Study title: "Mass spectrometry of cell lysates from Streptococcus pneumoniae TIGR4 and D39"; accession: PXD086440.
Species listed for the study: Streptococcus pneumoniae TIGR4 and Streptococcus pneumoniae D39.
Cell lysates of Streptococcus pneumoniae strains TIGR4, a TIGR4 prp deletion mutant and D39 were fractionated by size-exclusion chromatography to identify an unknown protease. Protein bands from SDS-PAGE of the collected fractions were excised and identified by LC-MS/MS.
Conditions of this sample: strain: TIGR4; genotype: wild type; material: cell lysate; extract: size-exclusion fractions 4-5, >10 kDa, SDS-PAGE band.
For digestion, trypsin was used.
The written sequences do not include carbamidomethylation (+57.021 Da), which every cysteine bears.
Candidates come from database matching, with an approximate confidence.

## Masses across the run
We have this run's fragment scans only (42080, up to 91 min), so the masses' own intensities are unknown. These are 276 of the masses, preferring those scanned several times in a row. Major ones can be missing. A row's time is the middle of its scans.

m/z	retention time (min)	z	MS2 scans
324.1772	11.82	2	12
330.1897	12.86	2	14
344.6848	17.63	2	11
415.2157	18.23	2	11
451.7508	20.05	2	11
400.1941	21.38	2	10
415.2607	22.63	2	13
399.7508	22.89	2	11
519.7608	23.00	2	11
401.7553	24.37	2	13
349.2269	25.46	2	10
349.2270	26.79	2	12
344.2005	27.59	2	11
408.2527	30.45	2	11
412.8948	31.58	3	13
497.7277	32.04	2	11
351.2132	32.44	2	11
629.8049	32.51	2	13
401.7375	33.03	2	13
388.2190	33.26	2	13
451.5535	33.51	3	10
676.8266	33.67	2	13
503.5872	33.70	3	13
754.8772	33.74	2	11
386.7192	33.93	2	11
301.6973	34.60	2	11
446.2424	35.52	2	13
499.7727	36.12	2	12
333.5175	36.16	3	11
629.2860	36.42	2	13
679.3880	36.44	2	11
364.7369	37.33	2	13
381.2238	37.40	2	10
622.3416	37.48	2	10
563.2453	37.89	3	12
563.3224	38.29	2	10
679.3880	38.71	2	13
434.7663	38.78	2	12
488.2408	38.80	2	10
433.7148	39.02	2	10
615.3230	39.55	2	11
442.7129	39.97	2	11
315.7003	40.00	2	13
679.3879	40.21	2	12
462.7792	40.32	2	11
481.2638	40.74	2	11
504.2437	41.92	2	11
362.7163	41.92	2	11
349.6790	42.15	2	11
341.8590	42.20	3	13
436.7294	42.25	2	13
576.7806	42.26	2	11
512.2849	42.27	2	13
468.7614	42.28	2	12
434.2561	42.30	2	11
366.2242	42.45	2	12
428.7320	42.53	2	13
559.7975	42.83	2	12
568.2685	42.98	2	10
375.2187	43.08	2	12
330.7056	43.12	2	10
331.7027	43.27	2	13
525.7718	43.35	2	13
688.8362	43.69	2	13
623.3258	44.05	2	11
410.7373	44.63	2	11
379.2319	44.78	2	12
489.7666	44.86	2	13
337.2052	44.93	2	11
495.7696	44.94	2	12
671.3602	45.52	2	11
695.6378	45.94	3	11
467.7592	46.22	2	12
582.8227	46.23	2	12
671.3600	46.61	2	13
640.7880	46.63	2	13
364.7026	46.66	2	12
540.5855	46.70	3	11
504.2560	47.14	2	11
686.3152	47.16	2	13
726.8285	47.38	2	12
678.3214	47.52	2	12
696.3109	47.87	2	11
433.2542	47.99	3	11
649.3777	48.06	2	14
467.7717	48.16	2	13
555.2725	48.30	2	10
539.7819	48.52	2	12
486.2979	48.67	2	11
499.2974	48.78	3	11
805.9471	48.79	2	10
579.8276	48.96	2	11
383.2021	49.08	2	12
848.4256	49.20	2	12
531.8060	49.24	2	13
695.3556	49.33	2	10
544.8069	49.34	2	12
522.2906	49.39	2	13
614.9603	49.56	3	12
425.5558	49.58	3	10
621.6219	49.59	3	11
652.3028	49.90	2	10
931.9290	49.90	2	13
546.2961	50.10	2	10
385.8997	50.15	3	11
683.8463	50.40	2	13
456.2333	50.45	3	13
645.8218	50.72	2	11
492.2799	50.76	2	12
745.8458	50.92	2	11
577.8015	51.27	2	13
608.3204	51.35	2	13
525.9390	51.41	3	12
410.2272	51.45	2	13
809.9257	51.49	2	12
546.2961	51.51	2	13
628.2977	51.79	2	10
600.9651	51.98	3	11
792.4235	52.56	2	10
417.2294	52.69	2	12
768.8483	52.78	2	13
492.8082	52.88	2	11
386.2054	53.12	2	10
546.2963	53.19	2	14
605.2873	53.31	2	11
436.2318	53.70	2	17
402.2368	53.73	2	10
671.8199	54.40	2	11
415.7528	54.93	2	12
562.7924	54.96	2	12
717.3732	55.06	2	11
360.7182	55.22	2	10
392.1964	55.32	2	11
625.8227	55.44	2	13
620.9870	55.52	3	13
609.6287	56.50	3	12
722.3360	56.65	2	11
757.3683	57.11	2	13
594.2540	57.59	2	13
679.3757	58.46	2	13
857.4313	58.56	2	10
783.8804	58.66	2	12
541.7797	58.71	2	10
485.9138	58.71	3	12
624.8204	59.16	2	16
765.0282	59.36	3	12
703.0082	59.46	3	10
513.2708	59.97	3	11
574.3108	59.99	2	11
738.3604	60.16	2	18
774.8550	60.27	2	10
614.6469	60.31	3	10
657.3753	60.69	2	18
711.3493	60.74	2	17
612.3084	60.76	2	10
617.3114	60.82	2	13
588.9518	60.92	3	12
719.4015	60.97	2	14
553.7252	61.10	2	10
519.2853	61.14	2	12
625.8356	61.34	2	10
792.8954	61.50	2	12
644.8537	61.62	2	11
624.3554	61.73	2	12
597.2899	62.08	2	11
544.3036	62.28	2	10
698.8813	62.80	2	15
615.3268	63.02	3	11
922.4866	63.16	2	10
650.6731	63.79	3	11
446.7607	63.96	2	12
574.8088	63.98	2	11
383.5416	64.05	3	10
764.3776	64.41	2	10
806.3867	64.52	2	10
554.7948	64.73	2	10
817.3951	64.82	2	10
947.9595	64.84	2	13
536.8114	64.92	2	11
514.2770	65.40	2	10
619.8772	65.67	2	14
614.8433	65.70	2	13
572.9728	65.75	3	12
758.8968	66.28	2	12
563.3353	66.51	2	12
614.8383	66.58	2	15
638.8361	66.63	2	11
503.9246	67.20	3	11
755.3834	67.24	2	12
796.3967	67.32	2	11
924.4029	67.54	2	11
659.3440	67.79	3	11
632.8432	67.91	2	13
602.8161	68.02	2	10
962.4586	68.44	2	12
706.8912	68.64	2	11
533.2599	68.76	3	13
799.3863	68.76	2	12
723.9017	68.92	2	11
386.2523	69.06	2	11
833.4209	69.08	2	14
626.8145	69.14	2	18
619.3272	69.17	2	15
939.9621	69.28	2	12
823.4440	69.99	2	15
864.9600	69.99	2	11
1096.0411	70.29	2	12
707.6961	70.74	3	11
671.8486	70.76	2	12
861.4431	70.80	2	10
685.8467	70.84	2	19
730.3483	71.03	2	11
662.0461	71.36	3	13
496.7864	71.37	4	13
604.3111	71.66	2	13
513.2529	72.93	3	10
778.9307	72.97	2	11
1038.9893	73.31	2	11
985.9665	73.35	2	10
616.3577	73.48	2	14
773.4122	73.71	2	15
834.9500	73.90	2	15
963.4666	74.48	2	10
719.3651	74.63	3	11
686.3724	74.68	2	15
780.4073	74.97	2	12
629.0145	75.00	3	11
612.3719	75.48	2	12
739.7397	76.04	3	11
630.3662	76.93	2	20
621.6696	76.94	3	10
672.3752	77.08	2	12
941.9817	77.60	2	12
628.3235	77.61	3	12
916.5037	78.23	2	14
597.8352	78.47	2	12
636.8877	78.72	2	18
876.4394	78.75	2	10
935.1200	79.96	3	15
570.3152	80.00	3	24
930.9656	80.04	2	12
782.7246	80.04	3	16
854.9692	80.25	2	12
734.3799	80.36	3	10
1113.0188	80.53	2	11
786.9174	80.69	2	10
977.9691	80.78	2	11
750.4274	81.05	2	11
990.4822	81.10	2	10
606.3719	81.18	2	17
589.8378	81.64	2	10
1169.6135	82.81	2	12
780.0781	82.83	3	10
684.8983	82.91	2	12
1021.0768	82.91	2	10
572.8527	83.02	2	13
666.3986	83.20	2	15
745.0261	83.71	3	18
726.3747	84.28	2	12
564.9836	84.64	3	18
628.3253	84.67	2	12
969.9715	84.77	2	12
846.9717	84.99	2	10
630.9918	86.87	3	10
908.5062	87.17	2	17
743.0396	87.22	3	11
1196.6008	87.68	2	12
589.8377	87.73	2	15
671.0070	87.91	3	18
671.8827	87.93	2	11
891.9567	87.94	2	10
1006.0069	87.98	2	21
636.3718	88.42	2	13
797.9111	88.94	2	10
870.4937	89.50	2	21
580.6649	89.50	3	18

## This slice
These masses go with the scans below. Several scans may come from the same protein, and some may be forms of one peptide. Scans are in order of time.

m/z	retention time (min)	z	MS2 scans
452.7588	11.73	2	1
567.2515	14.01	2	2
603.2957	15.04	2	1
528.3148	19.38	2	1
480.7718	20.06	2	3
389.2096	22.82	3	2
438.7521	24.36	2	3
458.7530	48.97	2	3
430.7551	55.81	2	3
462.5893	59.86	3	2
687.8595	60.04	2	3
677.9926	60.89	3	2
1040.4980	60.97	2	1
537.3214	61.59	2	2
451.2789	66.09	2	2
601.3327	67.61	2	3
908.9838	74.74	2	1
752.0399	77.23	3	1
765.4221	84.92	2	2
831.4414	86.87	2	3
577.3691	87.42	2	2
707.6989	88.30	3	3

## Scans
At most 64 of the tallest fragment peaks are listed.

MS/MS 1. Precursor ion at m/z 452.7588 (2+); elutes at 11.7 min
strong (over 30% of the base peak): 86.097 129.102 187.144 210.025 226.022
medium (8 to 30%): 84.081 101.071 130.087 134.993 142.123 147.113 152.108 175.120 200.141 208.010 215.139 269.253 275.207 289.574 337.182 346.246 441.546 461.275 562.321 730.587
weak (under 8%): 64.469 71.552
Rank 1: LTQTDAKK [very strong]
Protein: ATP-dependent Clp protease, ATP-binding subunit (SP_2194, A0A0H2USJ7)
Marked peaks:
84.081,imm. K-NH3
86.097,imm. L/I
101.071,imm. Q
129.102,y1-H2O
130.087,y1-NH3
147.113,y1
187.144,a2
215.139,b2
275.207,y2
337.182,y6-NH3++
346.246,y3
461.275,y4
562.321,y5

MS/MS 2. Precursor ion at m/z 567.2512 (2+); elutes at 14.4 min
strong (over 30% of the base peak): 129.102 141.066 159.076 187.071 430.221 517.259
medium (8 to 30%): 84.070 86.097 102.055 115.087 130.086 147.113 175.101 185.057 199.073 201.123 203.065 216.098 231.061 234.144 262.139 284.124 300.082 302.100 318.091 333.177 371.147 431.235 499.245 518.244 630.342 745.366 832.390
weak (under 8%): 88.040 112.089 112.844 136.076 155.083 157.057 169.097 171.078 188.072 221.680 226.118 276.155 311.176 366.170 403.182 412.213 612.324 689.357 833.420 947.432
Rank 1: ADDSDLSPADK [very strong]
Protein: ATP-dependent Clp protease, ATP-binding subunit (SP_2194, A0A0H2USJ7)
Marked peaks:
86.097,imm. L/I
88.040,imm. D
129.102,y1-H2O
130.086,y1-NH3
147.113,y1
159.076,a2
169.097,internal PA
185.057,internal DS-H2O
187.071,b2
201.123,internal LS
203.065,internal DS
231.061,internal DD
262.139,y2
284.124,internal PAD
300.082,internal DDS-H2O
302.100,b3
318.091,internal DDS
333.177,y3
403.182,internal SDLS
412.213,y4-H2O
430.221,y4
499.245,y5-H2O
517.259,y5
612.324,y6-H2O
630.342,y6
745.366,y7
832.390,y8
947.432,y9

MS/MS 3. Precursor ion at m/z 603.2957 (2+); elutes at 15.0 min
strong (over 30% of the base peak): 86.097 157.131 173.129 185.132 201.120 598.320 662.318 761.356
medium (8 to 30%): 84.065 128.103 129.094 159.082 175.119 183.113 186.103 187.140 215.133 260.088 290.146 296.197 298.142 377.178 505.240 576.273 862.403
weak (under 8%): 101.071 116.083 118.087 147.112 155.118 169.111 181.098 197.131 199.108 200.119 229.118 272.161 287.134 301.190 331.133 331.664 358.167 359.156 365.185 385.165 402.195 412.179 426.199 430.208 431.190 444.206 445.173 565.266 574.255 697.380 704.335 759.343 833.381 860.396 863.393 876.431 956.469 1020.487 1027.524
Rank 1: IASGDVPAEM(+15.99)AK selected as M+1 [moderate] or IASGDVPAEMSK selected as M+1 [very weak]
Protein: ATP-dependent Clp protease, ATP-binding subunit (SP_2194, A0A0H2USJ7), if the peptide is right
Marked peaks for the leading candidate:
86.097,imm. L/I
147.112,y1
157.131,a2
201.120,y2-NH3
260.088,internal SGD
272.161,b3
298.142,internal PAE
301.190,y3-CH4SO
331.664,y6++
359.156,internal SGDV
365.185,y3
426.199,b5-H2O
444.206,b5
445.173,internal PAEM(+15.99)
565.266,y5
598.320,y6-CH4SO
662.318,y6
956.469,y10-CH4SO
1020.487,y10

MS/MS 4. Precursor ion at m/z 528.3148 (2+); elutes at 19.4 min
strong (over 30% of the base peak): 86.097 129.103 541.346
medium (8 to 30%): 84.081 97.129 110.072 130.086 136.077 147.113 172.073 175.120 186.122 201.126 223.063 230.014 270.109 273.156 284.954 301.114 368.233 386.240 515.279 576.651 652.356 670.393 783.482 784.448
Rank 1: SGKLEPVIGR [strong]
Protein: ATP-dependent Clp protease, ATP-binding subunit (SP_2194, A0A0H2USJ7)
Marked peaks:
84.081,imm. K-NH3
86.097,imm. L/I
175.120,y1
186.122,internal GK
273.156,b3
368.233,b4-H2O
386.240,b4
515.279,b5
541.346,y5
670.393,y6
783.482,y7

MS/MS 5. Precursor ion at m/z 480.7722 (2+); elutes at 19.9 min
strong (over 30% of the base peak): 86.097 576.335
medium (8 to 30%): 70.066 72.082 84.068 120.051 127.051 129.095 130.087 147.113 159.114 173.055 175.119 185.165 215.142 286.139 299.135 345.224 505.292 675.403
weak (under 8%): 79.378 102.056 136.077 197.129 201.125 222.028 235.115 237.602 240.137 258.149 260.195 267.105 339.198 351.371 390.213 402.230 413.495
Rank 1: GDLVAGSTLK [very strong]
Protein: ATP-dependent Clp protease, ATP-binding subunit (SP_2194, A0A0H2USJ7)
Marked peaks:
72.082,imm. V
86.097,imm. L/I
130.087,y1-NH3
147.113,y1
173.055,b2
258.149,a3
260.195,y2
286.139,b3
505.292,y5
576.335,y6
675.403,y7

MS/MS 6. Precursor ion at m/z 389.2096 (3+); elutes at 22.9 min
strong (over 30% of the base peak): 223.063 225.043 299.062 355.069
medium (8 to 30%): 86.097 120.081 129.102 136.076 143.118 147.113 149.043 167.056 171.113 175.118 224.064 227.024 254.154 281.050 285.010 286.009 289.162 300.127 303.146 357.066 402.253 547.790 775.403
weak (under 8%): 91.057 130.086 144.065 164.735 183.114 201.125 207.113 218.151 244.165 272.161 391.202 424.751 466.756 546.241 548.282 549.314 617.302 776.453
Rank 1: AYRPEFINR [very strong]
Protein: ATP-dependent Clp protease, ATP-binding subunit (SP_2194, A0A0H2USJ7)
Marked peaks:
86.097,imm. L/I
120.081,imm. F
136.076,imm. Y
175.118,y1
207.113,a2
289.162,y2
391.202,b3
547.790,y8++
549.314,y4
617.302,b5
775.403,y6

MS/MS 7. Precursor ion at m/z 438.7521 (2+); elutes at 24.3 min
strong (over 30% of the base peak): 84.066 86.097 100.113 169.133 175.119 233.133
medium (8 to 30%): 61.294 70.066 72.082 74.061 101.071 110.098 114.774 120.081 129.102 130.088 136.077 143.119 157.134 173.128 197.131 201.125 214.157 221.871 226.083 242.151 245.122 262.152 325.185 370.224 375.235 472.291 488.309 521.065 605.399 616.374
Rank 1: M(+15.99)IQILSR [strong]
Protein: ATP-dependent Clp protease, ATP-binding subunit (SP_2194, A0A0H2USJ7)
Marked peaks:
86.097,imm. L/I
101.071,imm. Q
175.119,y1
233.133,a2
245.122,y2-NH3
262.152,y2
325.185,b3-CH4SO
375.235,y3
616.374,y5

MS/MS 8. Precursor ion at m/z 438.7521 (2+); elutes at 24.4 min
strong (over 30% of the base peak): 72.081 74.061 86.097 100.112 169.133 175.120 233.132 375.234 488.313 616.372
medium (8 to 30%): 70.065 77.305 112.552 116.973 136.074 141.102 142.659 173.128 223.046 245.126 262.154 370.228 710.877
The same precursor as scan 7 and at about the same time. The peaks in common include that scan's y1, y2, y3 and y5.
Rank 1: M(+15.99)IQILSR [very strong]
Protein: ATP-dependent Clp protease, ATP-binding subunit (SP_2194, A0A0H2USJ7)
Marked peaks:
86.097,imm. L/I
175.120,y1
233.132,a2
245.126,y2-NH3
262.154,y2
375.234,y3
488.313,y4
616.372,y5

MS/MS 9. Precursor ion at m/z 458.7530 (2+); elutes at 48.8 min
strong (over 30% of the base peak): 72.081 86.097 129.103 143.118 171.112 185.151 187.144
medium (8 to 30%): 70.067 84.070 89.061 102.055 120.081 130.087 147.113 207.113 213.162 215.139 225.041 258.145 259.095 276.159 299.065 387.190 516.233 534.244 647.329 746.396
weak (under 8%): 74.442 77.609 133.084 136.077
Rank 1: GLVLEEEK [very strong]
Protein: Putative zinc metalloprotease spr0242 (spr0242, Q8DRB1) (or a close relative)
Marked peaks:
72.081,imm. V
86.097,imm. L/I
102.055,imm. E
129.103,y1-H2O
130.087,y1-NH3
143.118,a2
147.113,y1
171.112,b2
213.162,internal LV
258.145,y2-H2O
259.095,internal EE
276.159,y2
387.190,y3-H2O
516.233,y4-H2O
534.244,y4
647.329,y5
746.396,y6

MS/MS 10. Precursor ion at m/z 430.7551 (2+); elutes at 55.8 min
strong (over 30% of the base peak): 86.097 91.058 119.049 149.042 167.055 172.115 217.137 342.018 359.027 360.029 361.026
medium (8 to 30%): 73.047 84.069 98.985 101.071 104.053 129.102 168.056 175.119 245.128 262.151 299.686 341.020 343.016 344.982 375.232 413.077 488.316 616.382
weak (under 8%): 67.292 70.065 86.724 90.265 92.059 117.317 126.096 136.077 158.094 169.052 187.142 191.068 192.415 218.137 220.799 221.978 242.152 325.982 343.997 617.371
Relative to scan 7, this peptide measures about 15.99 Da lighter. The peaks in common include that scan's y1, y2, y3 and y5.
Rank 1: MIQILSR [very strong]
Protein: ATP-dependent Clp protease, ATP-binding subunit (SP_2194, A0A0H2USJ7)
Marked peaks:
86.097,imm. L/I
101.071,imm. Q
104.053,imm. M
158.094,y1-NH3
175.119,y1
217.137,a2
245.128,b2
262.151,y2
299.686,y5-H2O++
375.232,y3
488.316,y4
616.382,y5

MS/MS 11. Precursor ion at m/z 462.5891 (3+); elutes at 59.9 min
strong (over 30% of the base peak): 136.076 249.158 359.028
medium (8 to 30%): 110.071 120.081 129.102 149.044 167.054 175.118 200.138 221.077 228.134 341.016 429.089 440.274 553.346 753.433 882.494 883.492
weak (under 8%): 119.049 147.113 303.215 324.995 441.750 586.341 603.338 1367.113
Rank 1: YLNLEAELHKR [very strong]
Protein: ATP-dependent Clp protease, ATP-binding subunit (SP_2194, A0A0H2USJ7)
Marked peaks:
110.071,imm. H
136.076,imm. Y
175.118,y1
200.138,internal LN-CO
228.134,internal LN
249.158,a2
303.215,y2
440.274,y3
441.750,y7++
553.346,y4
603.338,y10-NH3++
753.433,y6
882.494,y7
883.492,y7 iso1

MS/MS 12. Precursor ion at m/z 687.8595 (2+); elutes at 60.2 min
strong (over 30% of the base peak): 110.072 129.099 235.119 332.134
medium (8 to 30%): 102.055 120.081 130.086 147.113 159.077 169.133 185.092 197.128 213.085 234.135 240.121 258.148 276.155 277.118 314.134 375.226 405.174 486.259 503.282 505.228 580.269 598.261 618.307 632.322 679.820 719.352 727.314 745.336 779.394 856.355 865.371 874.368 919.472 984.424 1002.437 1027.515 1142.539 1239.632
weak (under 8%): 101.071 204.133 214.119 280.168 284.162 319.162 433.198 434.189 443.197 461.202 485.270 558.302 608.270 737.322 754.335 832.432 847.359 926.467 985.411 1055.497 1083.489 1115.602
Rank 1: TGTPVSLTLADDGK [very strong]
Protein: Putative zinc metalloprotease spr0242 (spr0242, Q8DRB1) (or a close relative)
Marked peaks:
130.086,y1-NH3
147.113,y1
159.077,b2
204.133,y2
319.162,y3
434.189,y4
505.228,y5
558.302,y11++
618.307,y6
719.352,y7
832.432,y8
919.472,y9
1115.602,y11
Likely also present: HPDTFFEQVEK, 2+, precursor 688.83. Ions: b2 235.119, y2 276.155, y3 375.226, y4 503.282, b5 598.261, y5 632.322, y6 779.394, b7 874.368, y7 926.467, b8 1002.437, y8 1027.515, y9 1142.539

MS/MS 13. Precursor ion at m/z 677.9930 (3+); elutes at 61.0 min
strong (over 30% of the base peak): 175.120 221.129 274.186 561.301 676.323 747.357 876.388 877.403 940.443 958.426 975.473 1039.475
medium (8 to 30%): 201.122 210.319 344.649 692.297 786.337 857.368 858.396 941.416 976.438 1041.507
Rank 1: TFAVDHDATVVEADGTEVR [very strong]
Protein: Putative zinc metalloprotease spr0242 (spr0242, Q8DRB1) (or a close relative)
Marked peaks:
175.120,y1
201.122,internal TV
221.129,a2
274.186,y2
561.301,y5
676.323,y6
747.357,y7
786.337,b7
857.368,b8
858.396,y8-H2O
958.426,b9
975.473,y9
1039.475,b10-H2O

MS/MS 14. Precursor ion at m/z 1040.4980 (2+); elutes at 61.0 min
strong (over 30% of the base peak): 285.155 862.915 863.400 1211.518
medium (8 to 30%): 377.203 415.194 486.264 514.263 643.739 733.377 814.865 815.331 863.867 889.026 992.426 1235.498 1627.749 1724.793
Rank 1: LNGAPPGYVGYEEGGELTEK [strong]
Protein: ATP-dependent Clp protease, ATP-binding subunit (SP_2194, A0A0H2USJ7)
Marked peaks:
285.155,b3
377.203,y3
415.194,internal PPGY
514.263,internal PPGYV
733.377,y7
862.915,y16++
1211.518,y11
1627.749,y15
1724.793,y16

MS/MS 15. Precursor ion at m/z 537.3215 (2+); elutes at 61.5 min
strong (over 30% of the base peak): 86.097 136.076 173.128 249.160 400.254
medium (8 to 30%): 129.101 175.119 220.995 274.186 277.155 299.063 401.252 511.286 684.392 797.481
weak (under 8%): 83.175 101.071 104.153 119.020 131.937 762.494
Rank 1: YLLGVQPGVK [moderate] or YILGVQPGVK [very weak]
Protein: Putative zinc metalloprotease spr0242 (spr0242, Q8DRB1) (or a close relative)
Marked peaks for the leading candidate:
86.097,imm. L/I
101.071,imm. Q
129.101,y1-H2O
136.076,imm. Y
249.160,a2
277.155,b2
400.254,y4
511.286,y5-NH3
684.392,y7
797.481,y8

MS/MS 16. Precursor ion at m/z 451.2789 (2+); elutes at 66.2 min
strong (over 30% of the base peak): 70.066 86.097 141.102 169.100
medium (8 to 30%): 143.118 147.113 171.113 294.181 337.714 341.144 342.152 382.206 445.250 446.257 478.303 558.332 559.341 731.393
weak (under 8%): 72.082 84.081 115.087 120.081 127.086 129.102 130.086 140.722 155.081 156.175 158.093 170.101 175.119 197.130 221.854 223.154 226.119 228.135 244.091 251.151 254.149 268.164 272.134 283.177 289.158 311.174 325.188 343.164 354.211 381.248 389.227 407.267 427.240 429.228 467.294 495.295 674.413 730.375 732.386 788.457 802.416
Rank 1: LGGPVAIFK [very strong]
Protein: Putative zinc metalloprotease spr0242 (spr0242, Q8DRB1) (or a close relative)
Marked peaks:
70.066,imm. P
72.082,imm. V
84.081,imm. K-NH3
86.097,imm. L/I
120.081,imm. F
127.086,internal GP-CO
129.102,y1-H2O
130.086,y1-NH3
143.118,a2
147.113,y1
155.081,internal GP
171.113,b2
197.130,internal PV
228.135,b3
254.149,internal GPV
268.164,internal PVA
294.181,y2
311.174,internal GGPV
325.188,b4
337.714,y6++
381.248,internal PVAI
407.267,y3
478.303,y4
495.295,b6
674.413,y6
788.457,y8

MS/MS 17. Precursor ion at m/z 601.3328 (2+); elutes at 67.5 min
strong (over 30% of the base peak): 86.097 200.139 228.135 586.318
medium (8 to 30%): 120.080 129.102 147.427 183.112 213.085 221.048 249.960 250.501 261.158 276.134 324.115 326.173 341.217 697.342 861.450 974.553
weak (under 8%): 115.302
Rank 1: NLIFQPDLNK [strong]
Protein: Putative zinc metalloprotease spr0242 (spr0242, Q8DRB1) (or a close relative)
Marked peaks:
86.097,imm. L/I
120.080,imm. F
129.102,y1-H2O
200.139,a2
228.135,b2
261.158,y2
276.134,internal FQ
326.173,internal PDL
341.217,b3
586.318,y5
697.342,y6-NH3
861.450,y7

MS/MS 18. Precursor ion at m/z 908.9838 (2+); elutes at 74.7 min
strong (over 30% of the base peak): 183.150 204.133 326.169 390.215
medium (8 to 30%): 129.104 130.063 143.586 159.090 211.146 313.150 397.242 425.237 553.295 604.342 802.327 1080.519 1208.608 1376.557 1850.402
Rank 1: IAPLDVQYQNATIWGK [strong]
Protein: Putative zinc metalloprotease spr0242 (spr0242, Q8DRB1) (or a close relative)
Marked peaks:
129.104,y1-H2O
159.090,imm. W
204.133,y2
326.169,internal PLD
390.215,y3
425.237,internal PLDV
553.295,internal PLDVQ
604.342,y5
1208.608,y10

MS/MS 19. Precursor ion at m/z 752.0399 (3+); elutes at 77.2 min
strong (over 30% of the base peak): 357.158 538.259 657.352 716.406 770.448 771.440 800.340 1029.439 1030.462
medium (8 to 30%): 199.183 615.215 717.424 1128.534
Rank 1: KLDQTALPMQVTQFDFEDK [strong]
Protein: Putative zinc metalloprotease spr0242 (spr0242, Q8DRB1) (or a close relative)
Marked peaks:
357.158,internal PMQ
538.259,y4
657.352,b6
770.448,b7
800.340,y6
1029.439,y8
1128.534,y9

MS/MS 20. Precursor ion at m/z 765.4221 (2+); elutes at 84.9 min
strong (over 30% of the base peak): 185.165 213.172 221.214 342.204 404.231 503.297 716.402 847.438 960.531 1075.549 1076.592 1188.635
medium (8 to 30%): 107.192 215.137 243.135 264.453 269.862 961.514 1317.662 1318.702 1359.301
Rank 1: VLELDLMNVVAGTR [very strong]
Protein: ATP-dependent Clp protease, ATP-binding subunit (SP_2194, A0A0H2USJ7)
Marked peaks:
185.165,a2
215.137,internal LE-CO
243.135,internal LE
342.204,b3
404.231,y4
503.297,y5
716.402,y7
847.438,y8
960.531,y9
1075.549,y10
1188.635,y11
1317.662,y12

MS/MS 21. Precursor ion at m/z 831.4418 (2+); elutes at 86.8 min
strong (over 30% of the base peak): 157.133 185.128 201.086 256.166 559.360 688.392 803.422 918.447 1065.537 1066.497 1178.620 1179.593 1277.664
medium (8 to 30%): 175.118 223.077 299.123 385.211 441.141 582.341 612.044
Rank 1: ALAEVLFDDESALIR [very strong]
Protein: ATP-dependent Clp protease, ATP-binding subunit (SP_2194, A0A0H2USJ7)
Marked peaks:
157.133,a2
175.118,y1
185.128,b2
201.086,internal AE
256.166,b3
385.211,b4
559.360,y5
688.392,y6
803.422,y7
918.447,y8
1065.537,y9
1178.620,y10
1277.664,y11

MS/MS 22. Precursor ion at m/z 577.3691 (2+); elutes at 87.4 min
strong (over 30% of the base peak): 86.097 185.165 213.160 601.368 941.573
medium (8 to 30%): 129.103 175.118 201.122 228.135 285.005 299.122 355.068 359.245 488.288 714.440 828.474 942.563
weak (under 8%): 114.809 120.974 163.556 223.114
Rank 1: IVLNILEAIR [very strong]
Protein: Putative zinc metalloprotease spr0242 (spr0242, Q8DRB1) (or a close relative)
Marked peaks:
86.097,imm. L/I
175.118,y1
185.165,a2
213.160,b2
228.135,internal LN
359.245,y3
488.288,y4
601.368,y5
714.440,y6
941.573,y8

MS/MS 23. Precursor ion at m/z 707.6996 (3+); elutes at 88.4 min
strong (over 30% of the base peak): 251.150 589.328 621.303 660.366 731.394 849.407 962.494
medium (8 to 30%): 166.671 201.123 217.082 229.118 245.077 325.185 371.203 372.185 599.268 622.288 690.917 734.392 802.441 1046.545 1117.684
Rank 1: HLPDSAIDLLDEAAATVQNK [strong]
Protein: ATP-dependent Clp protease, ATP-binding subunit (SP_2194, A0A0H2USJ7)
Marked peaks:
201.123,internal TV
217.082,internal DE-CO
229.118,internal ID
245.077,internal DE
251.150,b2
371.203,y3-H2O
372.185,y3-NH3
589.328,y5
599.268,internal PDSAID
621.303,b6
660.366,y6
731.394,y7
734.392,b7
802.441,y8
849.407,b8
962.494,b9

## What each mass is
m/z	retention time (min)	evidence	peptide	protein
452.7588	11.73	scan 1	LTQTDAKK	ATP-dependent Clp protease, ATP-binding subunit (A0A0H2USJ7)
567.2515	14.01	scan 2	ADDSDLSPADK	ATP-dependent Clp protease, ATP-binding subunit (A0A0H2USJ7)
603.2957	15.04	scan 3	IASGDVPAEM(+15.99)AK selected as M+1 (uncertain)	ATP-dependent Clp protease, ATP-binding subunit (A0A0H2USJ7), if the peptide is right
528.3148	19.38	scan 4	SGKLEPVIGR	ATP-dependent Clp protease, ATP-binding subunit (A0A0H2USJ7)
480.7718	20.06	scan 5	GDLVAGSTLK	ATP-dependent Clp protease, ATP-binding subunit (A0A0H2USJ7)
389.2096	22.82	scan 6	AYRPEFINR	ATP-dependent Clp protease, ATP-binding subunit (A0A0H2USJ7)
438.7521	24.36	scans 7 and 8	M(+15.99)IQILSR	ATP-dependent Clp protease, ATP-binding subunit (A0A0H2USJ7)
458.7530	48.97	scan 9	GLVLEEEK	spr0242 (or a close relative)
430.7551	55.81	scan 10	MIQILSR	ATP-dependent Clp protease, ATP-binding subunit (A0A0H2USJ7)
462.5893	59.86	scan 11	YLNLEAELHKR	ATP-dependent Clp protease, ATP-binding subunit (A0A0H2USJ7)
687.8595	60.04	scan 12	TGTPVSLTLADDGK	spr0242 (or a close relative)
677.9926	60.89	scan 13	TFAVDHDATVVEADGTEVR	spr0242 (or a close relative)
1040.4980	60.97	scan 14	LNGAPPGYVGYEEGGELTEK	ATP-dependent Clp protease, ATP-binding subunit (A0A0H2USJ7)
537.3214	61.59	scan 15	YLLGVQPGVK (I or L uncertain)	spr0242 (or a close relative)
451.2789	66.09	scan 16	LGGPVAIFK	spr0242 (or a close relative)
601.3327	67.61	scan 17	NLIFQPDLNK	spr0242 (or a close relative)
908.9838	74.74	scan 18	IAPLDVQYQNATIWGK	spr0242 (or a close relative)
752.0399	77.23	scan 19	KLDQTALPMQVTQFDFEDK	spr0242 (or a close relative)
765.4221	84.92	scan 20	VLELDLMNVVAGTR	ATP-dependent Clp protease, ATP-binding subunit (A0A0H2USJ7)
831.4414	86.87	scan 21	ALAEVLFDDESALIR	ATP-dependent Clp protease, ATP-binding subunit (A0A0H2USJ7)
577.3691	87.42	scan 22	IVLNILEAIR	spr0242 (or a close relative)
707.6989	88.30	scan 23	HLPDSAIDLLDEAAATVQNK	ATP-dependent Clp protease, ATP-binding subunit (A0A0H2USJ7)

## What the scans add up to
- Scans 1, 2, 4, 5, 6, 7, 8, 10, 11, 14, 20, 21 and 23: 11 peptides of ATP-dependent Clp protease, ATP-binding subunit (SP_2194, A0A0H2USJ7). These scans cover residues 202-211, 218-224, 265-278, 413-432, 438-448, 495-513, 561-575, 590-609, 700-708 and 788-797 of its 810 residues. Scan 3 may belong here too.
- Scans 9, 12, 13, 15, 16, 17, 18, 19 and 22: 9 peptides of Putative zinc metalloprotease spr0242 (spr0242, Q8DRB1). These scans cover residues 80-93, 103-121, 126-168, 278-287, 314-332 and 372-381 of its 419 residues. Each could also come from a close relative.